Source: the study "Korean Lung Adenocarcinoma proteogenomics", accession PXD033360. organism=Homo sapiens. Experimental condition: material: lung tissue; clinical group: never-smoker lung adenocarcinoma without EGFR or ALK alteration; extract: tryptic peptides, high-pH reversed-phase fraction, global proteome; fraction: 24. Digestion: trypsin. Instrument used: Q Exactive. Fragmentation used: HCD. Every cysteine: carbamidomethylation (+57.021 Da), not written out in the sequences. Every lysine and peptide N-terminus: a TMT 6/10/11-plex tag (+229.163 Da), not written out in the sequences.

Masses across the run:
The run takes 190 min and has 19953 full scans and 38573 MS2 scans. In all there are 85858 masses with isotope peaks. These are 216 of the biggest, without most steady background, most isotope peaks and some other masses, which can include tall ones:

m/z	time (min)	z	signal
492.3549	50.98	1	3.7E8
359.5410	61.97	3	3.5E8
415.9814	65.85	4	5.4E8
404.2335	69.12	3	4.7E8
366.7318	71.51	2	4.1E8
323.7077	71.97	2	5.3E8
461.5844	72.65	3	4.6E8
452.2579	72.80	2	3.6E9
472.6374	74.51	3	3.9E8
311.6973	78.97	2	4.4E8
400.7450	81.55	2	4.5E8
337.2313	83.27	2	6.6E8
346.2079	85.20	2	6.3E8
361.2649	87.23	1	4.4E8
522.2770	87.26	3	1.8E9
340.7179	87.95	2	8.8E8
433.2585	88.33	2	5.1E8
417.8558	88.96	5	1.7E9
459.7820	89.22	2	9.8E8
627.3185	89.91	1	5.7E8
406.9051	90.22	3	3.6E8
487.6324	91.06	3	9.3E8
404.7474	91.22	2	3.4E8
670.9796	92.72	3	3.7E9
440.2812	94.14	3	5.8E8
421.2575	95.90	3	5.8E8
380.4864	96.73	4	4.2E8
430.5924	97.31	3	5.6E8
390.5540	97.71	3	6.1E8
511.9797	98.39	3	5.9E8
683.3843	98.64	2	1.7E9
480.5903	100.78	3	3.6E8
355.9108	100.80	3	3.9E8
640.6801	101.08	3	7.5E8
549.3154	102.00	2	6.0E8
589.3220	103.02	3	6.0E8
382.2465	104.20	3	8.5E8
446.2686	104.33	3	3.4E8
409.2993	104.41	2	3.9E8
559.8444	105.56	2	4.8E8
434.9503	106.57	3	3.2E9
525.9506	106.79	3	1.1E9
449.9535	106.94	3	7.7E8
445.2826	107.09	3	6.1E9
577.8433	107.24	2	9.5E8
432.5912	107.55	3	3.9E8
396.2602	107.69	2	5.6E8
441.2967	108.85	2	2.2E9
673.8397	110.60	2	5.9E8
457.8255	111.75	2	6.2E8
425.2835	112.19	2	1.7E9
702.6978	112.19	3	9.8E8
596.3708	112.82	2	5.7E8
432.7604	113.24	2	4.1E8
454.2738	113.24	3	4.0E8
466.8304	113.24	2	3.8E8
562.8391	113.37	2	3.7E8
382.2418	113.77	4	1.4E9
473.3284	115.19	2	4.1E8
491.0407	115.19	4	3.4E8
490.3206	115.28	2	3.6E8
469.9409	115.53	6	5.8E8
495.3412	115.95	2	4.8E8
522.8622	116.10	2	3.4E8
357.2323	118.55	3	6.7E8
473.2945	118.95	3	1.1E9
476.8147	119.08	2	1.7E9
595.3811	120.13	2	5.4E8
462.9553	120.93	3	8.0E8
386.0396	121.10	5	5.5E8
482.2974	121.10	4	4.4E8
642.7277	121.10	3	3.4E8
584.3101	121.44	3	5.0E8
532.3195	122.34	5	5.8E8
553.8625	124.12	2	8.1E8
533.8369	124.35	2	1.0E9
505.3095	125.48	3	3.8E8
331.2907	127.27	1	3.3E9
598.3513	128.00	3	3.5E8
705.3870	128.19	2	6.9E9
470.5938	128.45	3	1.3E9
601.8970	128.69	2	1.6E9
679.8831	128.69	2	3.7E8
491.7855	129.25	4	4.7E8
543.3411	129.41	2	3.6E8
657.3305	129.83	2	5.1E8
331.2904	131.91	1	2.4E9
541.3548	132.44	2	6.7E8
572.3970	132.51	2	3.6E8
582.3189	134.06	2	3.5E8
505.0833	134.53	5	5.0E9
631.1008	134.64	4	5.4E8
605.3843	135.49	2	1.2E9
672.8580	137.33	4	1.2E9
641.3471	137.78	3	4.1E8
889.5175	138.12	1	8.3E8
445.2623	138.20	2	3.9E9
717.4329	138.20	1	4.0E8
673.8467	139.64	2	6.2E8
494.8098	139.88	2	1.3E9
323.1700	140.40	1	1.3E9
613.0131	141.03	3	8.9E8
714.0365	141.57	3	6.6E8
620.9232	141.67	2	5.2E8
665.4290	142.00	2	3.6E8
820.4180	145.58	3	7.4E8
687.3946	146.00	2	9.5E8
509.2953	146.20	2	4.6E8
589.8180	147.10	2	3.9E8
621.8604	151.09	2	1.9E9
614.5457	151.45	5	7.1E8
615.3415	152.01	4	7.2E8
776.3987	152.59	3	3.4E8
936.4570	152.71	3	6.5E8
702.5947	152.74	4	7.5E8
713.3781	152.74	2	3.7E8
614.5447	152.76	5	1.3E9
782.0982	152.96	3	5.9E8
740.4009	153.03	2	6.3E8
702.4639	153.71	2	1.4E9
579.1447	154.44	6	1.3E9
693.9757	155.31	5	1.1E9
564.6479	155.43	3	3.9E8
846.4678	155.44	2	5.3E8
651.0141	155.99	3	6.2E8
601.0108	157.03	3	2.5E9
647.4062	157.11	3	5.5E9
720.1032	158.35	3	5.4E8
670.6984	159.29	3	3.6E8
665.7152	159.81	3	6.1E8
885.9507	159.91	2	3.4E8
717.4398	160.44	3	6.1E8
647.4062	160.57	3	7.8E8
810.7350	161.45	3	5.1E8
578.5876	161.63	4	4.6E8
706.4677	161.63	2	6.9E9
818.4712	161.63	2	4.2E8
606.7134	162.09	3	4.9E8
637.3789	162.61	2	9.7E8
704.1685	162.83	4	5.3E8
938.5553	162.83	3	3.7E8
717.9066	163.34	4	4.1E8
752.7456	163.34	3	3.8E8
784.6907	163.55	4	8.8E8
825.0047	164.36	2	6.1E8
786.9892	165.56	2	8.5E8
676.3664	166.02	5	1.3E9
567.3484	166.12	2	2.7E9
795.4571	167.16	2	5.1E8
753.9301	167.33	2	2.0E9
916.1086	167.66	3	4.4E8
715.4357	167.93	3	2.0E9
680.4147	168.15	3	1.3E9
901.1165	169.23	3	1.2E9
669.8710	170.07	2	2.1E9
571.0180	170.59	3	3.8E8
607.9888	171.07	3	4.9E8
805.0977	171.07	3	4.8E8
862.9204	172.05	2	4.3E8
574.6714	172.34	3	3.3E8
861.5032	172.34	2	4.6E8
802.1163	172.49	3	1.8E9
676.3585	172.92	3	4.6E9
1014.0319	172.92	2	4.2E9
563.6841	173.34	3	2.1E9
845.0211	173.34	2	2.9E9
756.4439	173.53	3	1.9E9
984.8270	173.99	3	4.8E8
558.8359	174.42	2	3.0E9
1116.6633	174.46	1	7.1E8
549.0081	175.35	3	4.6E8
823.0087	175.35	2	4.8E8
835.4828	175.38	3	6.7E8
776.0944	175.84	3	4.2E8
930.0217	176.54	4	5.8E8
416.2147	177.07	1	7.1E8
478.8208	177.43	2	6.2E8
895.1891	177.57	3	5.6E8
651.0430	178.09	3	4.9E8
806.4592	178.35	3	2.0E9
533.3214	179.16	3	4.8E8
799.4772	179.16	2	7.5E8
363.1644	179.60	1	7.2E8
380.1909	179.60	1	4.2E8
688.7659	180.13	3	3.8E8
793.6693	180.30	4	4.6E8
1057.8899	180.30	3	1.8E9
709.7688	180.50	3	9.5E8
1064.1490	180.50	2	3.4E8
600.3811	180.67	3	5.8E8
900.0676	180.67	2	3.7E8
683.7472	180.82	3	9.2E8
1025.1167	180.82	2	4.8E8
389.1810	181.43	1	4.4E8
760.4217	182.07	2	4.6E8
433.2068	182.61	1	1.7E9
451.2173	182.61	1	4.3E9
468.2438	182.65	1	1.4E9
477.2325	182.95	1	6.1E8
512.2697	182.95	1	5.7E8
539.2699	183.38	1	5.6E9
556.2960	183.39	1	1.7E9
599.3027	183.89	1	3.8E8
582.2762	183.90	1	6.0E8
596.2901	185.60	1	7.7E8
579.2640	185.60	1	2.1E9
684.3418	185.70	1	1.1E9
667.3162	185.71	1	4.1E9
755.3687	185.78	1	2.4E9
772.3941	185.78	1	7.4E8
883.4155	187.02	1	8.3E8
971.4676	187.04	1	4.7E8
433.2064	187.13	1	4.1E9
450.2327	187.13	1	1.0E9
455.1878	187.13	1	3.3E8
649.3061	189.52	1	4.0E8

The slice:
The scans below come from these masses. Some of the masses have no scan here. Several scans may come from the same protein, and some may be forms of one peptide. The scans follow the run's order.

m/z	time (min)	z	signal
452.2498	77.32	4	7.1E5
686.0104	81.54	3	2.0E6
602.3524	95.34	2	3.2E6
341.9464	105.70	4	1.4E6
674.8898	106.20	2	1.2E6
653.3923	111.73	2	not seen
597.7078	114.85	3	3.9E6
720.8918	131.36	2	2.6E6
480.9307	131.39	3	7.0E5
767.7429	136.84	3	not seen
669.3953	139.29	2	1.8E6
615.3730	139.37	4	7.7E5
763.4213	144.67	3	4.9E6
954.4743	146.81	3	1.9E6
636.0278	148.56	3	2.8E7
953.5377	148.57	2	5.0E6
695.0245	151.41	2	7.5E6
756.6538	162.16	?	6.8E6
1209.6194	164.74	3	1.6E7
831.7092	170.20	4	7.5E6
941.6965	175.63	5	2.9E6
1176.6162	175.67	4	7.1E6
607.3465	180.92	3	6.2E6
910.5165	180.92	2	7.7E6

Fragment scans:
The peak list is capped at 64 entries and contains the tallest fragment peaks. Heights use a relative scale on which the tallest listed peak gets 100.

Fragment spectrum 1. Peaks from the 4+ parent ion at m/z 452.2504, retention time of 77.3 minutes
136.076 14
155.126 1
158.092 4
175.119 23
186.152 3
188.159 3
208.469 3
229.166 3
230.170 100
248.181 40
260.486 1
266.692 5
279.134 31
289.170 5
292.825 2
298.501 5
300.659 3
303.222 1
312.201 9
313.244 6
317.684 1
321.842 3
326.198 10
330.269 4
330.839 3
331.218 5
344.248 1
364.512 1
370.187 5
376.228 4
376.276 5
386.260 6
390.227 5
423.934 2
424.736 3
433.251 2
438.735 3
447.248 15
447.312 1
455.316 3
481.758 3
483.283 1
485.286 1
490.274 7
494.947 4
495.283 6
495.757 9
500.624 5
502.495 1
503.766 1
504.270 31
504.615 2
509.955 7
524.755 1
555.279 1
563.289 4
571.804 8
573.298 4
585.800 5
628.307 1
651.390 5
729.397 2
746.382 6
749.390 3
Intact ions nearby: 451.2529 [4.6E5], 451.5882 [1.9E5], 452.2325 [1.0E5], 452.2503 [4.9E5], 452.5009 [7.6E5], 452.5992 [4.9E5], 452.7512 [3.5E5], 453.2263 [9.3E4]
Peptide candidates: {"R(me)GGHQNNYKPY": 0.80}
Protein: Heterogeneous nuclear ribonucleoprotein A/B (HNRNPAB, Q99729), if the peptide is right
Peak identities:
136.076 14 immonium Y
155.126 1 unknown
158.092 4 unknown
175.119 23 unknown
186.152 3 unknown
188.159 3 unknown
208.469 3 unknown
229.166 3 unknown
230.170 100 cleaved tag
248.181 40 unknown
260.486 1 b5+++
266.692 5 unknown
279.134 31 y2
289.170 5 unknown
292.825 2 unknown
298.501 5 b6+++
300.659 3 unknown
303.222 1 unknown
312.201 9 unknown
313.244 6 unknown
317.684 1 b4-NH3++
321.842 3 unknown
326.198 10 b4++
330.269 4 unknown
330.839 3 unknown
331.218 5 unknown
344.248 1 unknown
364.512 1 unknown
370.187 5 unknown
376.228 4 unknown
376.276 5 unknown
386.260 6 unknown
390.227 5 b5++
423.934 2 unknown
424.736 3 unknown
433.251 2 unknown
438.735 3 b6-NH3++
447.248 15 b6++
447.312 1 unknown
455.316 3 unknown
481.758 3 unknown
483.283 1 unknown
485.286 1 unknown
490.274 7 unknown
494.947 4 unknown
495.283 6 unknown
495.757 9 b7-NH3++
500.624 5 unknown
502.495 1 unknown
503.766 1 unknown
504.270 31 b7++
504.615 2 unknown
509.955 7 b9+++
524.755 1 unknown
555.279 1 unknown
563.289 4 unknown
571.804 8 unknown
573.298 4 unknown
585.800 5 b8++
628.307 1 unknown
651.390 5 b4
729.397 2 unknown
746.382 6 unknown
749.390 3 unknown

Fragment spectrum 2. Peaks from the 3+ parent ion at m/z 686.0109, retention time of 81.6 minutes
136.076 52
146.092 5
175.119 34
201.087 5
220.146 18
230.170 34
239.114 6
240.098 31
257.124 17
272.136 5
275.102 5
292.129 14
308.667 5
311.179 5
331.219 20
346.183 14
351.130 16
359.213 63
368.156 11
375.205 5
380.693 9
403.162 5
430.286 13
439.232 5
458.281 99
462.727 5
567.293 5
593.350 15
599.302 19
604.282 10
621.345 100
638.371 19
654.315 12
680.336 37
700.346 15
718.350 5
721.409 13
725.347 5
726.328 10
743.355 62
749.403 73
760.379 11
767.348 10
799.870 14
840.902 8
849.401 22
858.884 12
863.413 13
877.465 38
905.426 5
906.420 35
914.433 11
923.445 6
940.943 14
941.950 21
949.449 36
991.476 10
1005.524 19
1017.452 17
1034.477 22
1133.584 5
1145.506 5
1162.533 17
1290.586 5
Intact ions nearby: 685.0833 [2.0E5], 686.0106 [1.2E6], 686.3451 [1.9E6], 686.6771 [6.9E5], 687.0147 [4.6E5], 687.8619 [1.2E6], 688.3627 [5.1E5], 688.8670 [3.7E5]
Peptide candidates: {"EVYQQQQYGSGGRGNR": 0.99}
Protein: Heterogeneous nuclear ribonucleoprotein A/B (HNRNPAB, Q99729)
Peak identities:
136.076 52 immonium Y
146.092 5 unknown
175.119 34 y1
201.087 5 unknown
220.146 18 unknown
230.170 34 cleaved tag
239.114 6 unknown
240.098 31 unknown
257.124 17 int QQ
272.136 5 y2-NH3
275.102 5 unknown
292.129 14 int YQ
308.667 5 y6++
311.179 5 unknown
331.219 20 a1
346.183 14 y3
351.130 16 unknown
359.213 63 b1
368.156 11 unknown
375.205 5 unknown
380.693 9 y8++
403.162 5 unknown
430.286 13 a2
439.232 5 unknown
458.281 99 b2
462.727 5 unknown
567.293 5 unknown
593.350 15 a3
599.302 19 y6-NH3
604.282 10 unknown
621.345 100 b3
638.371 19 unknown
654.315 12 y12++
680.336 37 prec-NH3+++
700.346 15 unknown
718.350 5 y13++
721.409 13 a4
725.347 5 unknown
726.328 10 unknown
743.355 62 y8-NH3
749.403 73 b4
760.379 11 y8
767.348 10 unknown
799.870 14 y14++
840.902 8 y15-NH3++
849.401 22 y15++
858.884 12 unknown
863.413 13 unknown
877.465 38 b5
905.426 5 y9-H2O
906.420 35 y9-NH3
914.433 11 unknown
923.445 6 y9
940.943 14 unknown
941.950 21 unknown
949.449 36 unknown
991.476 10 unknown
1005.524 19 b6
1017.452 17 unknown
1034.477 22 y10-NH3
1133.584 5 b7
1145.506 5 unknown
1162.533 17 y11-NH3
1290.586 5 y12-NH3

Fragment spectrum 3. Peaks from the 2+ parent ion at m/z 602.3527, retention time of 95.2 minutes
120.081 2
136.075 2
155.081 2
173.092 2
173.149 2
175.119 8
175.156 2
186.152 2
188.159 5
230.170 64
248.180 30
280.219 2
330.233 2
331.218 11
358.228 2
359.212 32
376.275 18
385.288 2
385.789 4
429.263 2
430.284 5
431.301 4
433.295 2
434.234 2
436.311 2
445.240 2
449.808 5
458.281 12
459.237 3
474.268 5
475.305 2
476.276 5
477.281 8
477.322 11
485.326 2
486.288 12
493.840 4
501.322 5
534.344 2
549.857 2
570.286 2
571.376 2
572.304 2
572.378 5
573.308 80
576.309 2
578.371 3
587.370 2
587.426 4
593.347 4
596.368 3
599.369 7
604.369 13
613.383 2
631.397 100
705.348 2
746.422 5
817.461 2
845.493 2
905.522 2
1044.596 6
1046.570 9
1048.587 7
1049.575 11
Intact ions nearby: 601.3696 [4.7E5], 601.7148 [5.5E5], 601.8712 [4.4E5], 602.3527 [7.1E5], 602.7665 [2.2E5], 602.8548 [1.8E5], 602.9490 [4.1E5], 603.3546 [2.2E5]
Peptide candidates: {"EVDPGTK": 0.99}
Protein: LIM domain-containing protein 2 (LIMD2, Q9BT23)
Peak identities:
120.081 2 unknown
136.075 2 unknown
155.081 2 int PG
173.092 2 unknown
173.149 2 unknown
175.119 8 unknown
175.156 2 unknown
186.152 2 unknown
188.159 5 unknown
230.170 64 cleaved tag
248.180 30 unknown
280.219 2 unknown
330.233 2 unknown
331.218 11 a1
358.228 2 unknown
359.212 32 b1
376.275 18 y1
385.288 2 unknown
385.789 4 unknown
429.263 2 unknown
430.284 5 a2
431.301 4 unknown
433.295 2 unknown
434.234 2 unknown
436.311 2 unknown
445.240 2 unknown
449.808 5 unknown
458.281 12 b2
459.237 3 unknown
474.268 5 unknown
475.305 2 unknown
476.276 5 unknown
477.281 8 unknown
477.322 11 y2
485.326 2 unknown
486.288 12 unknown
493.840 4 unknown
501.322 5 unknown
534.344 2 y3
549.857 2 unknown
570.286 2 unknown
571.376 2 unknown
572.304 2 unknown
572.378 5 unknown
573.308 80 b3
576.309 2 unknown
578.371 3 unknown
587.370 2 unknown
587.426 4 unknown
593.347 4 prec-H2O++
596.368 3 unknown
599.369 7 unknown
604.369 13 unknown
613.383 2 y4-H2O
631.397 100 y4
705.348 2 unknown
746.422 5 y5
817.461 2 unknown
845.493 2 y6
905.522 2 unknown
1044.596 6 unknown
1046.570 9 unknown
1048.587 7 unknown
1049.575 11 unknown

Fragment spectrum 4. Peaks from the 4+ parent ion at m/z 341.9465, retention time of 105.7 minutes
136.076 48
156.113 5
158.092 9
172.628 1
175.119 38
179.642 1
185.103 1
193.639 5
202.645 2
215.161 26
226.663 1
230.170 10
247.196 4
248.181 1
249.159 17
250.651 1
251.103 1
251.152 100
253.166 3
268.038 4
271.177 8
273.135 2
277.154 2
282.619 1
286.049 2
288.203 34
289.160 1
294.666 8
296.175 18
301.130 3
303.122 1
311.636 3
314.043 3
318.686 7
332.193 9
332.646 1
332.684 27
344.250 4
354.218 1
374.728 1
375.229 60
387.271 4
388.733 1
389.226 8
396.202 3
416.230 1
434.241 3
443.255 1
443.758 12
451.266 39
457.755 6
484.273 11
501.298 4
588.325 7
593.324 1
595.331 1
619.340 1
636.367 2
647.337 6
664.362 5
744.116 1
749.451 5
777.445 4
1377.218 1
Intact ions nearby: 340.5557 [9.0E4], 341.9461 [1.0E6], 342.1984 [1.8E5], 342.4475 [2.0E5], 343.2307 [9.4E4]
Peptide candidates: {"RDYLHYIR": 0.99}
Protein: Small ribosomal subunit protein uS17 (RPS11, P62280)
Peak identities:
136.076 48 immonium Y
156.113 5 unknown
158.092 9 y1-NH3
172.628 1 unknown
175.119 38 y1
179.642 1 unknown
185.103 1 unknown
193.639 5 b1++
202.645 2 unknown
215.161 26 unknown
226.663 1 unknown
230.170 10 cleaved tag
247.196 4 unknown
248.181 1 unknown
249.159 17 int YL-CO
250.651 1 unknown
251.103 1 unknown
251.152 100 b2++
253.166 3 unknown
268.038 4 unknown
271.177 8 y2-NH3
273.135 2 int HY-CO
277.154 2 int YL
282.619 1 unknown
286.049 2 unknown
288.203 34 y2
289.160 1 unknown
294.666 8 y4++
296.175 18 unknown
301.130 3 int HY
303.122 1 unknown
311.636 3 unknown
314.043 3 unknown
318.686 7 unknown
332.193 9 unknown
332.646 1 unknown
332.684 27 b3++
344.250 4 unknown
354.218 1 unknown
374.728 1 unknown
375.229 60 unknown
387.271 4 unknown
388.733 1 unknown
389.226 8 b4++
396.202 3 unknown
416.230 1 unknown
434.241 3 y3-NH3
443.255 1 unknown
443.758 12 unknown
451.266 39 y3
457.755 6 b5++
484.273 11 b2-NH3
501.298 4 b2
588.325 7 y4
593.324 1 unknown
595.331 1 unknown
619.340 1 unknown
636.367 2 a3
647.337 6 b3-NH3
664.362 5 b3
744.116 1 unknown
749.451 5 a4
777.445 4 b4
1377.218 1 unknown

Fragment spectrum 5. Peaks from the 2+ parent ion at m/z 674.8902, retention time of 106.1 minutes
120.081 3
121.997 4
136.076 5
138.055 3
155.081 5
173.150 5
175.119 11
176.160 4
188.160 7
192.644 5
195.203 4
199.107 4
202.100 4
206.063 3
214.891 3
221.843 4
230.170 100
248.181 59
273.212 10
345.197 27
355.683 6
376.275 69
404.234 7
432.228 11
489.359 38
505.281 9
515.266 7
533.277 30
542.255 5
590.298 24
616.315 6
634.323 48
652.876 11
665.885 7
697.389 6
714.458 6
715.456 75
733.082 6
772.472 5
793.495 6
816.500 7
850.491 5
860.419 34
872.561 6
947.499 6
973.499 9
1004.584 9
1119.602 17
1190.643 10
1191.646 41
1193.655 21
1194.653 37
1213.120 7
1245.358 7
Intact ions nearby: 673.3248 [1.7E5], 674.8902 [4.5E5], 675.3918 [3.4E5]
Peptide candidates: {"DSTTPEIK": 0.99}
Protein: Probable RNA-binding protein 19 (RBM19, Q9Y4C8)
Peak identities:
120.081 3 unknown
121.997 4 unknown
136.076 5 unknown
138.055 3 unknown
155.081 5 unknown
173.150 5 unknown
175.119 11 unknown
176.160 4 unknown
188.160 7 unknown
192.644 5 unknown
195.203 4 unknown
199.107 4 int TP
202.100 4 unknown
206.063 3 unknown
214.891 3 unknown
221.843 4 unknown
230.170 100 cleaved tag
248.181 59 unknown
273.212 10 unknown
345.197 27 b1
355.683 6 unknown
376.275 69 y1
404.234 7 a2
432.228 11 b2
489.359 38 y2
505.281 9 a3
515.266 7 b3-H2O
533.277 30 b3
542.255 5 unknown
590.298 24 unknown
616.315 6 b4-H2O
634.323 48 b4
652.876 11 unknown
665.885 7 prec-H2O++
697.389 6 unknown
714.458 6 unknown
715.456 75 y4
733.082 6 unknown
772.472 5 unknown
793.495 6 unknown
816.500 7 y5
850.491 5 unknown
860.419 34 b6
872.561 6 unknown
947.499 6 unknown
973.499 9 b7
1004.584 9 y7
1119.602 17 unknown
1190.643 10 unknown
1191.646 41 unknown
1193.655 21 unknown
1194.653 37 unknown
1213.120 7 unknown
1245.358 7 unknown

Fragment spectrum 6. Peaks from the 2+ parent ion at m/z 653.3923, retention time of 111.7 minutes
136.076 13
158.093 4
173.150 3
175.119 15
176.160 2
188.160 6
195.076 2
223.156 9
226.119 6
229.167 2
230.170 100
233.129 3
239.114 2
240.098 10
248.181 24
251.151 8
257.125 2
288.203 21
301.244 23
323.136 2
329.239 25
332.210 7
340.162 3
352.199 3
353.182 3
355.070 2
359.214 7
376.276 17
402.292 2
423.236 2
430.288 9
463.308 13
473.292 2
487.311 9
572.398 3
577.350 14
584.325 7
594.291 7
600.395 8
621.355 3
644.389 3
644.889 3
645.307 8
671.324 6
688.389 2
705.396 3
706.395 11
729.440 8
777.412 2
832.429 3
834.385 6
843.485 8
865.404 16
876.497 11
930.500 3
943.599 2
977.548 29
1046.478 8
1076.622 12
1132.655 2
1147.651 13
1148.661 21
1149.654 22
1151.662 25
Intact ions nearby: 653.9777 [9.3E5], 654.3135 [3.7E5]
Peptide candidates: {"VTGLENSK": 0.99}
Protein: Secretion-regulating guanine nucleotide exchange factor (SERGEF, Q9UGK8)
Peak identities:
136.076 13 unknown
158.093 4 unknown
173.150 3 unknown
175.119 15 unknown
176.160 2 unknown
188.160 6 unknown
195.076 2 unknown
223.156 9 unknown
226.119 6 unknown
229.167 2 unknown
230.170 100 cleaved tag
233.129 3 unknown
239.114 2 unknown
240.098 10 unknown
248.181 24 unknown
251.151 8 unknown
257.125 2 unknown
288.203 21 unknown
301.244 23 a1
323.136 2 unknown
329.239 25 b1
332.210 7 unknown
340.162 3 unknown
352.199 3 unknown
353.182 3 unknown
355.070 2 unknown
359.214 7 unknown
376.276 17 y1
402.292 2 a2
423.236 2 unknown
430.288 9 b2
463.308 13 y2
473.292 2 unknown
487.311 9 b3
572.398 3 a4
577.350 14 y3
584.325 7 unknown
594.291 7 unknown
600.395 8 b4
621.355 3 unknown
644.389 3 prec-H2O++
644.889 3 prec-NH3++
645.307 8 unknown
671.324 6 unknown
688.389 2 y4-H2O
705.396 3 unknown
706.395 11 y4
729.440 8 b5
777.412 2 unknown
832.429 3 unknown
834.385 6 unknown
843.485 8 b6
865.404 16 unknown
876.497 11 y6
930.500 3 b7
943.599 2 unknown
977.548 29 y7
1046.478 8 unknown
1076.622 12 unknown
1132.655 2 unknown
1147.651 13 unknown
1148.661 21 unknown
1149.654 22 unknown
1151.662 25 unknown

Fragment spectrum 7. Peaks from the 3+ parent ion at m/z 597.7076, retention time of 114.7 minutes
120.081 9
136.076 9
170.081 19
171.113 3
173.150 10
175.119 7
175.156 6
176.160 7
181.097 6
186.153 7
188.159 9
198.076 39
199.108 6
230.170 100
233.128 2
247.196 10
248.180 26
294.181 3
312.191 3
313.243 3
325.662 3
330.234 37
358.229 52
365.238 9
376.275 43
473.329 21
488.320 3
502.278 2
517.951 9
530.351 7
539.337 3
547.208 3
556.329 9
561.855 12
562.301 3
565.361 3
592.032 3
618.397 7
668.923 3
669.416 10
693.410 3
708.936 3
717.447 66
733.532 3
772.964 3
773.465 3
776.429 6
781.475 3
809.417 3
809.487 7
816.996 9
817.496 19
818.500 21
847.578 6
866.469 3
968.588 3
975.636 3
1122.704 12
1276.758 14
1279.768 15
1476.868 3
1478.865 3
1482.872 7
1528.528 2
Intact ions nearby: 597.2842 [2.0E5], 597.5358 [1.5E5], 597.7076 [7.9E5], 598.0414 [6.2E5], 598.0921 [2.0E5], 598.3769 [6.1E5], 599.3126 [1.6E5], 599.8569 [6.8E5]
Peptide candidates: {"QPTIFQNKK": 0.99}
Protein: Small ribosomal subunit protein uS17 (RPS11, P62280)
Peak identities:
120.081 9 immonium F
136.076 9 unknown
170.081 19 unknown
171.113 3 unknown
173.150 10 unknown
175.119 7 unknown
175.156 6 unknown
176.160 7 unknown
181.097 6 unknown
186.153 7 unknown
188.159 9 unknown
198.076 39 unknown
199.108 6 unknown
230.170 100 cleaved tag
233.128 2 unknown
247.196 10 unknown
248.180 26 unknown
294.181 3 int PTI-H2O
312.191 3 int PTI
313.243 3 unknown
325.662 3 unknown
330.234 37 a1
358.229 52 b1
365.238 9 unknown
376.275 43 y1
473.329 21 unknown
488.320 3 y4++
502.278 2 unknown
517.951 9 unknown
530.351 7 unknown
539.337 3 unknown
547.208 3 unknown
556.329 9 b3
561.855 12 y5++
562.301 3 unknown
565.361 3 unknown
592.032 3 prec-NH3+++
618.397 7 y6++
668.923 3 y7++
669.416 10 b4
693.410 3 unknown
708.936 3 y8-NH3++
717.447 66 y8++
733.532 3 y2
772.964 3 unknown
773.465 3 unknown
776.429 6 unknown
781.475 3 unknown
809.417 3 unknown
809.487 7 unknown
816.996 9 unknown
817.496 19 unknown
818.500 21 unknown
847.578 6 y3
866.469 3 unknown
968.588 3 unknown
975.636 3 y4
1122.704 12 y5
1276.758 14 unknown
1279.768 15 unknown
1476.868 3 unknown
1478.865 3 unknown
1482.872 7 unknown
1528.528 2 unknown

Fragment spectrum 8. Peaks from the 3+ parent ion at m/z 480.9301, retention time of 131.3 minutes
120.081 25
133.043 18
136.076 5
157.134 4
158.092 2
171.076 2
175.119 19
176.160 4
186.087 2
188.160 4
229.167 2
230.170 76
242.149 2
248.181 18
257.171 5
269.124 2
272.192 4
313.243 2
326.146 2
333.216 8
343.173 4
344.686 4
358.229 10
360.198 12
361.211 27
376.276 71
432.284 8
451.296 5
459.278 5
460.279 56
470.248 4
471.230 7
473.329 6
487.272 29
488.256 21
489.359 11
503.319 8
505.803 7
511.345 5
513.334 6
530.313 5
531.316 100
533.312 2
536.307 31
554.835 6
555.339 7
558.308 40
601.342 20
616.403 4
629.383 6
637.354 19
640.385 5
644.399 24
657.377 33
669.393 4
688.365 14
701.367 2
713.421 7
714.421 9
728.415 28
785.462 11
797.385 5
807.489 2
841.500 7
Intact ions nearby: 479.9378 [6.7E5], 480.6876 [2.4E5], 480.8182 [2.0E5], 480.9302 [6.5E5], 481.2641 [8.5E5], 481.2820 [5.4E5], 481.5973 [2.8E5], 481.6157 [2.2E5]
Peptide candidates: {"MVALCTCK": 0.99}
Protein: CDGSH iron-sulfur domain-containing protein 3, mitochondrial (CISD3, P0C7P0)
Peak identities:
120.081 25 unknown
133.043 18 immonium C(cam)
136.076 5 unknown
157.134 4 unknown
158.092 2 unknown
171.076 2 unknown
175.119 19 unknown
176.160 4 unknown
186.087 2 unknown
188.160 4 unknown
229.167 2 unknown
230.170 76 cleaved tag
242.149 2 unknown
248.181 18 unknown
257.171 5 unknown
269.124 2 unknown
272.192 4 unknown
313.243 2 unknown
326.146 2 unknown
333.216 8 a1
343.173 4 unknown
344.686 4 unknown
358.229 10 unknown
360.198 12 unknown
361.211 27 b1
376.276 71 y1
432.284 8 a2
451.296 5 unknown
459.278 5 unknown
460.279 56 b2
470.248 4 unknown
471.230 7 unknown
473.329 6 unknown
487.272 29 unknown
488.256 21 unknown
489.359 11 unknown
503.319 8 a3
505.803 7 unknown
511.345 5 unknown
513.334 6 unknown
530.313 5 unknown
531.316 100 b3
533.312 2 unknown
536.307 31 y2
554.835 6 unknown
555.339 7 unknown
558.308 40 unknown
601.342 20 unknown
616.403 4 a4
629.383 6 unknown
637.354 19 y3
640.385 5 unknown
644.399 24 b4
657.377 33 unknown
669.393 4 unknown
688.365 14 unknown
701.367 2 unknown
713.421 7 unknown
714.421 9 unknown
728.415 28 unknown
785.462 11 unknown
797.385 5 y4
807.489 2 unknown
841.500 7 unknown

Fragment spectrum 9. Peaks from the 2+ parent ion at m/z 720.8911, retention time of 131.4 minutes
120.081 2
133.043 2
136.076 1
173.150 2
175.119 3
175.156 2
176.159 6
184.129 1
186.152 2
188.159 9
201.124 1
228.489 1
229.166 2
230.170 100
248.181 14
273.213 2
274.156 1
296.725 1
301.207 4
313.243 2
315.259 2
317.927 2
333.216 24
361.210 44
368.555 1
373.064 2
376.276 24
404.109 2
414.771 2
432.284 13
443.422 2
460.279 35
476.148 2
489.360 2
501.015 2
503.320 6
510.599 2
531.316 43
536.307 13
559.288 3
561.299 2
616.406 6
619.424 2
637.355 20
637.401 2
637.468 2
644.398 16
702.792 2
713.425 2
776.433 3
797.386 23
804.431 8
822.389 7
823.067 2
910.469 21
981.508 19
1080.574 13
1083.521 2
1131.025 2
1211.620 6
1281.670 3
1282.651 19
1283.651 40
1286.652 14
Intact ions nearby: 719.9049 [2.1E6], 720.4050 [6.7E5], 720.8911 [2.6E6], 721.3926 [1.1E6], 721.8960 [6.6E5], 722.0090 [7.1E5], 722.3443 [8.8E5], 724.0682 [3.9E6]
The same neutral mass as scan 8, at another charge and at about the same time. Recurring here: that scan's b1, b2, b3, b4, y1, y2, y3 and y4.
Peptide candidates: {"MVALCTCK": 0.99}
Protein: CDGSH iron-sulfur domain-containing protein 3, mitochondrial (CISD3, P0C7P0)
Peak identities:
120.081 2 unknown
133.043 2 immonium C(cam)
136.076 1 unknown
173.150 2 unknown
175.119 3 unknown
175.156 2 unknown
176.159 6 unknown
184.129 1 unknown
186.152 2 unknown
188.159 9 unknown
201.124 1 unknown
228.489 1 unknown
229.166 2 unknown
230.170 100 cleaved tag
248.181 14 unknown
273.213 2 unknown
274.156 1 unknown
296.725 1 unknown
301.207 4 unknown
313.243 2 unknown
315.259 2 unknown
317.927 2 unknown
333.216 24 a1
361.210 44 b1
368.555 1 unknown
373.064 2 unknown
376.276 24 y1
404.109 2 unknown
414.771 2 unknown
432.284 13 a2
443.422 2 unknown
460.279 35 b2
476.148 2 unknown
489.360 2 unknown
501.015 2 unknown
503.320 6 a3
510.599 2 unknown
531.316 43 b3
536.307 13 y2
559.288 3 unknown
561.299 2 unknown
616.406 6 a4
619.424 2 unknown
637.355 20 y3
637.401 2 unknown
637.468 2 unknown
644.398 16 b4
702.792 2 unknown
713.425 2 unknown
776.433 3 a5
797.386 23 y4
804.431 8 b5
822.389 7 unknown
823.067 2 unknown
910.469 21 y5
981.508 19 y6
1080.574 13 y7
1083.521 2 unknown
1131.025 2 unknown
1211.620 6 unknown
1281.670 3 unknown
1282.651 19 unknown
1283.651 40 unknown
1286.652 14 unknown

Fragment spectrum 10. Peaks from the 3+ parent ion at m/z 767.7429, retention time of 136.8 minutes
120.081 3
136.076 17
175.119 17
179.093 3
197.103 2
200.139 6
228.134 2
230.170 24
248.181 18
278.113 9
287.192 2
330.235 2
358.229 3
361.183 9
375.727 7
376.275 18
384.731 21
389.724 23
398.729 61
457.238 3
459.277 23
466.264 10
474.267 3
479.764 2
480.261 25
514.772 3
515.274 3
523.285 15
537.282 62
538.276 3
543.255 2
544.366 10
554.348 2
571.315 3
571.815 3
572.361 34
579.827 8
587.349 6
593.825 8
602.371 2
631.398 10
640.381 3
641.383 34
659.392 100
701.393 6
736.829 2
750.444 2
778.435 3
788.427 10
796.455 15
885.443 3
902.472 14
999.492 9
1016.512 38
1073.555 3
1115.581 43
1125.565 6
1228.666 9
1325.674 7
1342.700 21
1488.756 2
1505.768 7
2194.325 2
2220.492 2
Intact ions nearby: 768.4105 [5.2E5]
Peptide candidates: {"GATLSHYNIVNNSNILGER": 0.99}
Protein: Medium-chain acyl-CoA ligase ACSF2, mitochondrial (ACSF2, Q96CM8)
Peak identities:
120.081 3 unknown
136.076 17 immonium Y
175.119 17 y1
179.093 3 unknown
197.103 2 unknown
200.139 6 int NI-CO
228.134 2 int NI
230.170 24 cleaved tag
248.181 18 unknown
278.113 9 int YN
287.192 2 b1
330.235 2 a2
358.229 3 b2
361.183 9 y3
375.727 7 unknown
376.275 18 unknown
384.731 21 unknown
389.724 23 b6-H2O++
398.729 61 b6++
457.238 3 y4-NH3
459.277 23 b3
466.264 10 unknown
474.267 3 y4
479.764 2 unknown
480.261 25 b7++
514.772 3 unknown
515.274 3 unknown
523.285 15 unknown
537.282 62 b8++
538.276 3 unknown
543.255 2 unknown
544.366 10 a4
554.348 2 b4-H2O
571.315 3 unknown
571.815 3 unknown
572.361 34 b4
579.827 8 unknown
587.349 6 y5
593.825 8 b9++
602.371 2 unknown
631.398 10 a5
640.381 3 unknown
641.383 34 b5-H2O
659.392 100 b5
701.393 6 y6
736.829 2 unknown
750.444 2 unknown
778.435 3 b6-H2O
788.427 10 y7
796.455 15 b6
885.443 3 y8-NH3
902.472 14 y8
999.492 9 y9-NH3
1016.512 38 y9
1073.555 3 b8
1115.581 43 y10
1125.565 6 unknown
1228.666 9 y11
1325.674 7 y12-NH3
1342.700 21 y12
1488.756 2 y13-NH3
1505.768 7 y13
2194.325 2 unknown
2220.492 2 unknown

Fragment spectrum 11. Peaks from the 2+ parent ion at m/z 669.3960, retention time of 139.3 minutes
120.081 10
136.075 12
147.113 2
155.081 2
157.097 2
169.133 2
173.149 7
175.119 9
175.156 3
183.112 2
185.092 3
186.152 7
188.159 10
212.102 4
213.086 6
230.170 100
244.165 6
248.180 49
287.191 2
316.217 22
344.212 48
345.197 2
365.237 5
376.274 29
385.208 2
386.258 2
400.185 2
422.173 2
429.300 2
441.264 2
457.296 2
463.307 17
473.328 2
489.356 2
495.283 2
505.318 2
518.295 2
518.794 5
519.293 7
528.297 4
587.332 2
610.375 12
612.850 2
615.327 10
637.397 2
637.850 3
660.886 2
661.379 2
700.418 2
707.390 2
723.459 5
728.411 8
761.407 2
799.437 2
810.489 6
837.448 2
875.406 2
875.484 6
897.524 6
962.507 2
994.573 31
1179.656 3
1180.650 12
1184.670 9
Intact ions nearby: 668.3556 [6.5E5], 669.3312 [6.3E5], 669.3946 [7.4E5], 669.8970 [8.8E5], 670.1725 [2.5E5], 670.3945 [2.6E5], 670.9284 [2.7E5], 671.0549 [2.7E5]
Peptide candidates: {"NPSSLFSK": 0.99}
Protein: ATP-dependent RNA helicase DDX24 (DDX24, Q9GZR7)
Peak identities:
120.081 10 immonium F
136.075 12 unknown
147.113 2 unknown
155.081 2 unknown
157.097 2 int PS-CO
169.133 2 unknown
173.149 7 unknown
175.119 9 unknown
175.156 3 unknown
183.112 2 unknown
185.092 3 int PS
186.152 7 unknown
188.159 10 unknown
212.102 4 unknown
213.086 6 unknown
230.170 100 cleaved tag
244.165 6 unknown
248.180 49 unknown
287.191 2 unknown
316.217 22 a1
344.212 48 b1
345.197 2 unknown
365.237 5 unknown
376.274 29 y1
385.208 2 int PSSL
386.258 2 unknown
400.185 2 unknown
422.173 2 unknown
429.300 2 unknown
441.264 2 b2
457.296 2 unknown
463.307 17 y2
473.328 2 unknown
489.356 2 unknown
495.283 2 unknown
505.318 2 unknown
518.295 2 unknown
518.794 5 unknown
519.293 7 unknown
528.297 4 b3
587.332 2 a4
610.375 12 y3
612.850 2 unknown
615.327 10 b4
637.397 2 unknown
637.850 3 unknown
660.886 2 prec-NH3++
661.379 2 unknown
700.418 2 a5
707.390 2 unknown
723.459 5 y4
728.411 8 b5
761.407 2 unknown
799.437 2 unknown
810.489 6 y5
837.448 2 unknown
875.406 2 unknown
875.484 6 b6
897.524 6 y6
962.507 2 b7
994.573 31 y7
1179.656 3 unknown
1180.650 12 unknown
1184.670 9 unknown

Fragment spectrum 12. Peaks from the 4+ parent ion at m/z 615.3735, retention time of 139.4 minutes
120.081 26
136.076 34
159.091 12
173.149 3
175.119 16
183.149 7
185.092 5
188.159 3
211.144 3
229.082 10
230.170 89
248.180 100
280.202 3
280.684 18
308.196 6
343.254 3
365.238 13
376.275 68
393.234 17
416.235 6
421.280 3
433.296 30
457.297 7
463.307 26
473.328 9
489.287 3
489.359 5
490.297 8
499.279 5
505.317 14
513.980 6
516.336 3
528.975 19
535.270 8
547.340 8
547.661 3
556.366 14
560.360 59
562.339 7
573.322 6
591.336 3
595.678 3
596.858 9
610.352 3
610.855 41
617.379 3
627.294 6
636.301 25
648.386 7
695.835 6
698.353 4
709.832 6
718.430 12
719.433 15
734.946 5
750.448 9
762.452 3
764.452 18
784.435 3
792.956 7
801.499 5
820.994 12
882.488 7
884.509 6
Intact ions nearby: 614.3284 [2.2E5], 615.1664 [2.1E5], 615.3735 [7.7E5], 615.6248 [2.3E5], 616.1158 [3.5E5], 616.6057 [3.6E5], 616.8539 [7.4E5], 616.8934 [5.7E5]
Peptide candidates: {"YPTQSGKPPLLVSAPSK at M+1": 0.99}
Protein: ATP-dependent RNA helicase DDX24 (DDX24, Q9GZR7)
Peak identities:
120.081 26 unknown
136.076 34 immonium Y
159.091 12 unknown
173.149 3 unknown
175.119 16 unknown
183.149 7 unknown
185.092 5 unknown
188.159 3 unknown
211.144 3 unknown
229.082 10 unknown
230.170 89 cleaved tag
248.180 100 unknown
280.202 3 unknown
280.684 18 y3++
308.196 6 int PPL
343.254 3 unknown
365.238 13 a1
376.275 68 y1
393.234 17 b1
416.235 6 unknown
421.280 3 int PPLL
433.296 30 unknown
457.297 7 unknown
463.307 26 y2
473.328 9 unknown
489.287 3 unknown
489.359 5 unknown
490.297 8 unknown
499.279 5 unknown
505.317 14 unknown
513.980 6 unknown
516.336 3 unknown
528.975 19 unknown
535.270 8 unknown
547.340 8 unknown
547.661 3 unknown
556.366 14 unknown
560.360 59 y3
562.339 7 unknown
573.322 6 b3-H2O
591.336 3 b3
595.678 3 unknown
596.858 9 unknown
610.352 3 unknown
610.855 41 b7++
617.379 3 unknown
627.294 6 unknown
636.301 25 unknown
648.386 7 unknown
695.835 6 unknown
698.353 4 unknown
709.832 6 unknown
718.430 12 y5
719.433 15 y5 13C
734.946 5 unknown
750.448 9 unknown
762.452 3 unknown
764.452 18 b10++
784.435 3 unknown
792.956 7 unknown
801.499 5 unknown
820.994 12 b11++
882.488 7 unknown
884.509 6 unknown

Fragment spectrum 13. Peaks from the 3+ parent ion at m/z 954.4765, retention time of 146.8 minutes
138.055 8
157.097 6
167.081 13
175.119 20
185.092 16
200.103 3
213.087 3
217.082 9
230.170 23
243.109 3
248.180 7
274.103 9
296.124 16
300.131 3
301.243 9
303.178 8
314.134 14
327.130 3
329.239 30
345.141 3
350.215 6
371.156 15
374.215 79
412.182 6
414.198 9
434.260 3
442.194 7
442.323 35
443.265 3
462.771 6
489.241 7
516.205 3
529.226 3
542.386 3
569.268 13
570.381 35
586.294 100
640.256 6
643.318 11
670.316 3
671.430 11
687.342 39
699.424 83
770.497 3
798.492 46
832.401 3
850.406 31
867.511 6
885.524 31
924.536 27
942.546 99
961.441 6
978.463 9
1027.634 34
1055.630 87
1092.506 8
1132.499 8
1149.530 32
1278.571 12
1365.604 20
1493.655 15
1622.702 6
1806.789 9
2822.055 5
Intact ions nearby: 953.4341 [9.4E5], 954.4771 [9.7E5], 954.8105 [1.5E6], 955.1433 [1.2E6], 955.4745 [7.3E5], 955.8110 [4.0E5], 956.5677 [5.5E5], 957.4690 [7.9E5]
Peptide candidates: {"VIQEVSGLPSEGASEGNQYTPDAQR": 0.99}
Protein: Actin filament-associated protein 1-like 2 (AFAP1L2, Q8N4X5)
Peak identities:
138.055 8 unknown
157.097 6 int PS-CO
167.081 13 int PS-H2O
175.119 20 y1
185.092 16 int PS
200.103 3 int AQ
213.087 3 int PD
217.082 9 int SE
230.170 23 cleaved tag
243.109 3 int NQ
248.180 7 unknown
274.103 9 int SEG
296.124 16 int PSE-H2O
300.131 3 int GNQ
301.243 9 a1
303.178 8 y2
314.134 14 int PSE
327.130 3 unknown
329.239 30 b1
345.141 3 int SEGA
350.215 6 unknown
371.156 15 int PSEG
374.215 79 y3
412.182 6 int PDAQ
414.198 9 unknown
434.260 3 unknown
442.194 7 int PSEGA
442.323 35 b2
443.265 3 unknown
462.771 6 unknown
489.241 7 y4
516.205 3 unknown
529.226 3 int PSEGAS
542.386 3 a3
569.268 13 y5-NH3
570.381 35 b3
586.294 100 y5
640.256 6 unknown
643.318 11 unknown
670.316 3 y6-NH3
671.430 11 a4
687.342 39 y6
699.424 83 b4
770.497 3 a5
798.492 46 b5
832.401 3 y7-H2O
850.406 31 y7
867.511 6 b6-H2O
885.524 31 b6
924.536 27 b7-H2O
942.546 99 b7
961.441 6 y8-NH3
978.463 9 y8
1027.634 34 a8
1055.630 87 b8
1092.506 8 y9
1132.499 8 y10-NH3
1149.530 32 y10
1278.571 12 y11
1365.604 20 y12
1493.655 15 y14
1622.702 6 y15
1806.789 9 y17
2822.055 5 unknown

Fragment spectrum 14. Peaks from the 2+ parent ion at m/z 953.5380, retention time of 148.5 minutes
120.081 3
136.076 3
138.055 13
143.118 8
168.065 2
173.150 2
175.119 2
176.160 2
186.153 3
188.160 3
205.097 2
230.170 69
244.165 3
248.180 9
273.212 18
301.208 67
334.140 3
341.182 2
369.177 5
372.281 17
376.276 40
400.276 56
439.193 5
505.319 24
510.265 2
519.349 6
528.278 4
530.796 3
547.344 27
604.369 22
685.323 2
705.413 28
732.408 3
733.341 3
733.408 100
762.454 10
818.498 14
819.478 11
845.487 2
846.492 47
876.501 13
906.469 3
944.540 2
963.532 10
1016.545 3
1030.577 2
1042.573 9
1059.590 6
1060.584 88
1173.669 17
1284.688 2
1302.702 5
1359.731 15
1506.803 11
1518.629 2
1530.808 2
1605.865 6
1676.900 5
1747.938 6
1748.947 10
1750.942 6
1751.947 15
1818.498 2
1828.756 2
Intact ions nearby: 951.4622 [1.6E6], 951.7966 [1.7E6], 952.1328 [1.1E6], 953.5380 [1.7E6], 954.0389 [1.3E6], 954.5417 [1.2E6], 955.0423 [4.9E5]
Peptide candidates: {"AVFGELPSGGGTVEK": 0.99}
Protein: Galactose mutarotase (GALM, Q96C23)
Peak identities:
120.081 3 immonium F
136.076 3 unknown
138.055 13 unknown
143.118 8 unknown
168.065 2 unknown
173.150 2 unknown
175.119 2 unknown
176.160 2 unknown
186.153 3 unknown
188.160 3 unknown
205.097 2 int FG
230.170 69 cleaved tag
244.165 3 unknown
248.180 9 unknown
273.212 18 a1
301.208 67 b1
334.140 3 int FGE
341.182 2 unknown
369.177 5 unknown
372.281 17 a2
376.276 40 y1
400.276 56 b2
439.193 5 unknown
505.319 24 y2
510.265 2 unknown
519.349 6 a3
528.278 4 unknown
530.796 3 y9++
547.344 27 b3
604.369 22 b4
685.323 2 unknown
705.413 28 a5
732.408 3 unknown
733.341 3 unknown
733.408 100 b5
762.454 10 y5
818.498 14 a6
819.478 11 y6
845.487 2 unknown
846.492 47 b6
876.501 13 y7
906.469 3 unknown
944.540 2 prec-H2O++
963.532 10 y8
1016.545 3 unknown
1030.577 2 b8
1042.573 9 y9-H2O
1059.590 6 unknown
1060.584 88 y9
1173.669 17 y10
1284.688 2 b12-H2O
1302.702 5 unknown
1359.731 15 y12
1506.803 11 y13
1518.629 2 unknown
1530.808 2 b14
1605.865 6 y14
1676.900 5 unknown
1747.938 6 unknown
1748.947 10 unknown
1750.942 6 unknown
1751.947 15 unknown
1818.498 2 unknown
1828.756 2 unknown

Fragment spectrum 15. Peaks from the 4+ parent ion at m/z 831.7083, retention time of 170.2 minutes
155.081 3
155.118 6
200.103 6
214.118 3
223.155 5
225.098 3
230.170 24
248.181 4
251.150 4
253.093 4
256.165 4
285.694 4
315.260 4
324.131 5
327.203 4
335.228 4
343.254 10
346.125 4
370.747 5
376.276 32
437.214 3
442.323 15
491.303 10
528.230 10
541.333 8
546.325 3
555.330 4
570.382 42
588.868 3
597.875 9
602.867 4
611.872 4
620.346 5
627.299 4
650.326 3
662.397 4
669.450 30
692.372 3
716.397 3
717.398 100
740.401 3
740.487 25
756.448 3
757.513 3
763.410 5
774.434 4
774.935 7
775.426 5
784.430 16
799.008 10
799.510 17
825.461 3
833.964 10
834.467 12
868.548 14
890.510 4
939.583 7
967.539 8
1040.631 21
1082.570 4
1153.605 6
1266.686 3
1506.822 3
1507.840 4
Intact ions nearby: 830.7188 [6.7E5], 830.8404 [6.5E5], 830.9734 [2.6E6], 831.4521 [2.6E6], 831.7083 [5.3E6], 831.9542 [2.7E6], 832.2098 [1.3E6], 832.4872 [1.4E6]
Peptide candidates: {"IVQVAQAM(ox)SLTEDVLAAALADHLPEDK at M+1": 0.99}
Protein: GPI-anchor transamidase component PIGS (PIGS, Q96S52)
Peak identities:
155.081 3 unknown
155.118 6 unknown
200.103 6 int AQ
214.118 3 int AAA
223.155 5 int HL-CO
225.098 3 int DH-CO
230.170 24 cleaved tag
248.181 4 unknown
251.150 4 int HL
253.093 4 int DH
256.165 4 int LAA
285.694 4 unknown
315.260 4 a1
324.131 5 int ADH
327.203 4 int VQV
335.228 4 unknown
343.254 10 b1
346.125 4 int TED
370.747 5 unknown
376.276 32 y1
437.214 3 int LADH
442.323 15 b2
491.303 10 y2
528.230 10 unknown
541.333 8 unknown
546.325 3 unknown
555.330 4 unknown
570.382 42 b3
588.868 3 unknown
597.875 9 unknown
602.867 4 unknown
611.872 4 unknown
620.346 5 y3
627.299 4 unknown
650.326 3 unknown
662.397 4 unknown
669.450 30 b4
692.372 3 unknown
716.397 3 unknown
717.398 100 y4
740.401 3 y12++
740.487 25 b5
756.448 3 unknown
757.513 3 unknown
763.410 5 unknown
774.434 4 unknown
774.935 7 unknown
775.426 5 unknown
784.430 16 unknown
799.008 10 unknown
799.510 17 unknown
825.461 3 unknown
833.964 10 unknown
834.467 12 unknown
868.548 14 b6
890.510 4 unknown
939.583 7 b7
967.539 8 y6
1040.631 21 unknown
1082.570 4 y7
1153.605 6 y8
1266.686 3 y9
1506.822 3 unknown
1507.840 4 unknown

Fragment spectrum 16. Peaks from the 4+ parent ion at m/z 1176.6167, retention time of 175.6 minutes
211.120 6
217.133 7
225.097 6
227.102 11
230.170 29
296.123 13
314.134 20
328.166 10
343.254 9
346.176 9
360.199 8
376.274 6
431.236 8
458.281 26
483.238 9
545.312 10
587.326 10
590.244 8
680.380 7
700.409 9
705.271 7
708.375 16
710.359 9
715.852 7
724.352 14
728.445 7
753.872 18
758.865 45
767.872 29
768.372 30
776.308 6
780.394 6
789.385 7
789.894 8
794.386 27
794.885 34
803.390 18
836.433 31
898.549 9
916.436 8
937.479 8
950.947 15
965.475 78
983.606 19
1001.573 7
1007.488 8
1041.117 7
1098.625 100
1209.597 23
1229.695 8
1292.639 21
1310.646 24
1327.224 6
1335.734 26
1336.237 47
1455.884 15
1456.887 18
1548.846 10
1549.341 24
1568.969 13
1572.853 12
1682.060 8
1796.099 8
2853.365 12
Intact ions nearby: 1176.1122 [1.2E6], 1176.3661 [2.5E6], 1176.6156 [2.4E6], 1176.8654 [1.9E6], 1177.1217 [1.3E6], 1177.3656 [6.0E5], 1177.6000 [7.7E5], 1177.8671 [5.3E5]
Peptide candidates: {"IDSYQEPFTHSAPESIPDTFEDAVNILKPSTIIGVAGAGR at M+2": 0.99}
Protein: NAD-dependent malic enzyme, mitochondrial (ME2, P23368)
Peak identities:
211.120 6 unknown
217.133 7 unknown
225.097 6 int HS
227.102 11 int EP
230.170 29 cleaved tag
296.123 13 int PES-H2O
314.134 20 int PES
328.166 10 int PFT-H2O
343.254 9 b1
346.176 9 int PFT
360.199 8 y4
376.274 6 unknown
431.236 8 y5
458.281 26 b2
483.238 9 int PFTH
545.312 10 b3
587.326 10 y7
590.244 8 int PDTFE
680.380 7 a4
700.409 9 y8
705.271 7 int PDTFED
708.375 16 b4
710.359 9 unknown
715.852 7 unknown
724.352 14 b10++
728.445 7 y13++
753.872 18 unknown
758.865 45 b11-H2O++
767.872 29 b11++
768.372 30 b11++ 13C
776.308 6 unknown
780.394 6 unknown
789.385 7 unknown
789.894 8 unknown
794.386 27 b12-H2O++
794.885 34 b12-H2O++ 13C
803.390 18 b12++
836.433 31 b5
898.549 9 y16++
916.436 8 b14++
937.479 8 a6
950.947 15 b15-H2O++
965.475 78 b6
983.606 19 y18++
1001.573 7 y11
1007.488 8 b16-H2O++
1041.117 7 y19++
1098.625 100 y12
1209.597 23 b8
1229.695 8 y22++
1292.639 21 b9-H2O
1310.646 24 b9
1327.224 6 y24-NH3++
1335.734 26 y24++
1336.237 47 y24++ 13C
1455.884 15 y13
1456.887 18 y13 13C
1548.846 10 y28++
1549.341 24 y28++ 13C
1568.969 13 y14
1572.853 12 unknown
1682.060 8 y15
1796.099 8 y16
2853.365 12 unknown

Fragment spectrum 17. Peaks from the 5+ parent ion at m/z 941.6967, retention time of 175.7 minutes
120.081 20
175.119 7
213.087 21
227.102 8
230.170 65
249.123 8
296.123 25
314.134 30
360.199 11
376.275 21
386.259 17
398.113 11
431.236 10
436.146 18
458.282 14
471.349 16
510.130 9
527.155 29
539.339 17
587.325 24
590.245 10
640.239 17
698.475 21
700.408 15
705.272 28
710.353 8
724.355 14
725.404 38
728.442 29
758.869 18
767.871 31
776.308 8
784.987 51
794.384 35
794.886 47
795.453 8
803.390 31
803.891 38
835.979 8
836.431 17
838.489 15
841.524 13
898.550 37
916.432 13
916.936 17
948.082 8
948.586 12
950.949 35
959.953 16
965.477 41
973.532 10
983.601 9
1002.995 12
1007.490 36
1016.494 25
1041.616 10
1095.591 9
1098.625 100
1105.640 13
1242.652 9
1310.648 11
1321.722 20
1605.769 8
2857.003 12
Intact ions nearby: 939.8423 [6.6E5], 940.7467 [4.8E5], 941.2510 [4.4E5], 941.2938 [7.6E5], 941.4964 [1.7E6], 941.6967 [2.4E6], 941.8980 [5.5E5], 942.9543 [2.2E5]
Peptide candidates: {"IDSYQEPFTHSAPESIPDTFEDAVNILKPSTIIGVAGAGR at M+3": 0.99}
Protein: NAD-dependent malic enzyme, mitochondrial (ME2, P23368)
Peak identities:
120.081 20 immonium F
175.119 7 y1
213.087 21 int PD
227.102 8 int EP
230.170 65 cleaved tag
249.123 8 int FT
296.123 25 int PES-H2O
314.134 30 int PES
360.199 11 y4
376.275 21 unknown
386.259 17 unknown
398.113 11 unknown
431.236 10 y5
436.146 18 unknown
458.282 14 b2
471.349 16 int LK
510.130 9 unknown
527.155 29 unknown
539.339 17 unknown
587.325 24 y7
590.245 10 int PDTFE
640.239 17 unknown
698.475 21 int NILK
700.408 15 y8
705.272 28 int PDTFED
710.353 8 unknown
724.355 14 b10++
725.404 38 unknown
728.442 29 y13++
758.869 18 b11-H2O++
767.871 31 b11++
776.308 8 unknown
784.987 51 y14++
794.384 35 b12-H2O++
794.886 47 b12-H2O++ 13C
795.453 8 unknown
803.390 31 b12++
803.891 38 b12++ 13C
835.979 8 unknown
836.431 17 b5
838.489 15 unknown
841.524 13 y15++
898.550 37 y16++
916.432 13 b14++
916.936 17 b14++ 13C
948.082 8 y17++
948.586 12 y17++ 13C
950.949 35 b15-H2O++
959.953 16 b15++
965.477 41 b6
973.532 10 unknown
983.601 9 y18++
1002.995 12 unknown
1007.490 36 b16-H2O++
1016.494 25 b16++
1041.616 10 unknown
1095.591 9 unknown
1098.625 100 y12
1105.640 13 y20++
1242.652 9 unknown
1310.648 11 b9
1321.722 20 unknown
1605.769 8 b12
2857.003 12 unknown

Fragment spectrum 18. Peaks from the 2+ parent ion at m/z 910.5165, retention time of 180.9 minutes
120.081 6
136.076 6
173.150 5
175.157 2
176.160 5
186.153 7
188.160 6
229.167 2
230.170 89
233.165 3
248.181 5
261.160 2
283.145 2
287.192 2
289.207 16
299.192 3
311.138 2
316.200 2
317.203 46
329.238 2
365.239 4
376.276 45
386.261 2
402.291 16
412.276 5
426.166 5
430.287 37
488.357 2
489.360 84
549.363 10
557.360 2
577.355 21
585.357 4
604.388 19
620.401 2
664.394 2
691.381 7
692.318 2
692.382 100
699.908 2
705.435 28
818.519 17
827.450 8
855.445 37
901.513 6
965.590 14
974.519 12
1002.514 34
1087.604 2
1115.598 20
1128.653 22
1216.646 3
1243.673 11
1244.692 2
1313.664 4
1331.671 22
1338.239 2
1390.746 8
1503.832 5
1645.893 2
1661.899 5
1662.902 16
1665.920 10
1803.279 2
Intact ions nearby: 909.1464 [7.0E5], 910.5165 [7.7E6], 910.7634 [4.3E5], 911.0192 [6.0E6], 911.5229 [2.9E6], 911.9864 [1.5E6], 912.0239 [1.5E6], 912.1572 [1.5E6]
Peptide candidates: {"SLFDYFLTDLK": 0.99}
Protein: Fructose-2,6-bisphosphatase TIGAR (TIGAR, Q9NQ88)
Peak identities:
120.081 6 immonium F
136.076 6 immonium Y
173.150 5 unknown
175.157 2 unknown
176.160 5 unknown
186.153 7 unknown
188.160 6 unknown
229.167 2 unknown
230.170 89 cleaved tag
233.165 3 int LF-CO
248.181 5 unknown
261.160 2 int LF
283.145 2 int YF-CO
287.192 2 unknown
289.207 16 a1
299.192 3 unknown
311.138 2 int YF
316.200 2 unknown
317.203 46 b1
329.238 2 unknown
365.239 4 unknown
376.276 45 y1
386.261 2 unknown
402.291 16 a2
412.276 5 b2-H2O
426.166 5 int FDY
430.287 37 b2
488.357 2 unknown
489.360 84 y2
549.363 10 a3
557.360 2 unknown
577.355 21 b3
585.357 4 unknown
604.388 19 y3
620.401 2 unknown
664.394 2 unknown
691.381 7 unknown
692.318 2 unknown
692.382 100 b4
699.908 2 unknown
705.435 28 y4
818.519 17 y5
827.450 8 a5
855.445 37 b5
901.513 6 prec-H2O++
965.590 14 y6
974.519 12 a6
1002.514 34 b6
1087.604 2 a7
1115.598 20 b7
1128.653 22 y7
1216.646 3 b8
1243.673 11 y8
1244.692 2 unknown
1313.664 4 b9-H2O
1331.671 22 b9
1338.239 2 unknown
1390.746 8 y9
1503.832 5 y10
1645.893 2 unknown
1661.899 5 unknown
1662.902 16 unknown
1665.920 10 unknown
1803.279 2 unknown

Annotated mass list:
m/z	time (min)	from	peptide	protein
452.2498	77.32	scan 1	R(me)GGHQNNYKPY (uncertain)	HNRNPAB, if the peptide is right
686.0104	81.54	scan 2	EVYQQQQYGSGGRGNR	HNRNPAB
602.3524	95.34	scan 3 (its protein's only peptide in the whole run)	EVDPGTK	LIMD2 (rests on one peptide)
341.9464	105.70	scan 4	RDYLHYIR	RPS11
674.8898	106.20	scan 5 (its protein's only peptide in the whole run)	DSTTPEIK	RBM19 (rests on one peptide)
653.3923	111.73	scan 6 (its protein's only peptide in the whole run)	VTGLENSK	SERGEF (rests on one peptide)
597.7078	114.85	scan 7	QPTIFQNKK	RPS11
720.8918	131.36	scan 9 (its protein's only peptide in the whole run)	MVALCTCK	CISD3 (rests on one peptide)
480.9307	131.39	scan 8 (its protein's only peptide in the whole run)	MVALCTCK	CISD3 (rests on one peptide)
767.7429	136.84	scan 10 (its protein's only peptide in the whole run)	GATLSHYNIVNNSNILGER	ACSF2 (rests on one peptide)
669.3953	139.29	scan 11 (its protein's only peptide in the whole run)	NPSSLFSK	DDX24 (rests on one peptide)
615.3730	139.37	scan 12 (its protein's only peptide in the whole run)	YPTQSGKPPLLVSAPSK at M+1	DDX24 (rests on one peptide)
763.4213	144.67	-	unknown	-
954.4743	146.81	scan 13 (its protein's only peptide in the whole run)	VIQEVSGLPSEGASEGNQYTPDAQR	AFAP1L2 (rests on one peptide)
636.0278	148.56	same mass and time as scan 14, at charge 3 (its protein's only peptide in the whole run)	AVFGELPSGGGTVEK	GALM (rests on one peptide)
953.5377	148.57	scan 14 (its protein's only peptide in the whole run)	AVFGELPSGGGTVEK	GALM (rests on one peptide)
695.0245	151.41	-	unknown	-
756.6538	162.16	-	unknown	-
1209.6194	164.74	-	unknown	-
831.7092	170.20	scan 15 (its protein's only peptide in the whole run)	IVQVAQAM(ox)SLTEDVLAAALADHLPEDK at M+1	PIGS (rests on one peptide)
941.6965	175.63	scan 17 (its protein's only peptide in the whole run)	IDSYQEPFTHSAPESIPDTFEDAVNILKPSTIIGVAGAGR at M+3	ME2 (rests on one peptide)
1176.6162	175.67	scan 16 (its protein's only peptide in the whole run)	IDSYQEPFTHSAPESIPDTFEDAVNILKPSTIIGVAGAGR at M+2	ME2 (rests on one peptide)
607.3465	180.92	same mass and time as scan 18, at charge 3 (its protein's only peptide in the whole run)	SLFDYFLTDLK	TIGAR (rests on one peptide)
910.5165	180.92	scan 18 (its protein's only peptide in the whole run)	SLFDYFLTDLK	TIGAR (rests on one peptide)

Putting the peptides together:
- Scans 4 and 7: 2 peptides of Small ribosomal subunit protein uS17 (RPS11, P62280). These scans cover residues 13-21 and 90-97 of its 158 residues.
- Scans 11 and 12: 2 peptides of ATP-dependent RNA helicase DDX24 (DDX24, Q9GZR7). These scans cover residues 64-71 and 809-825 of its 859 residues.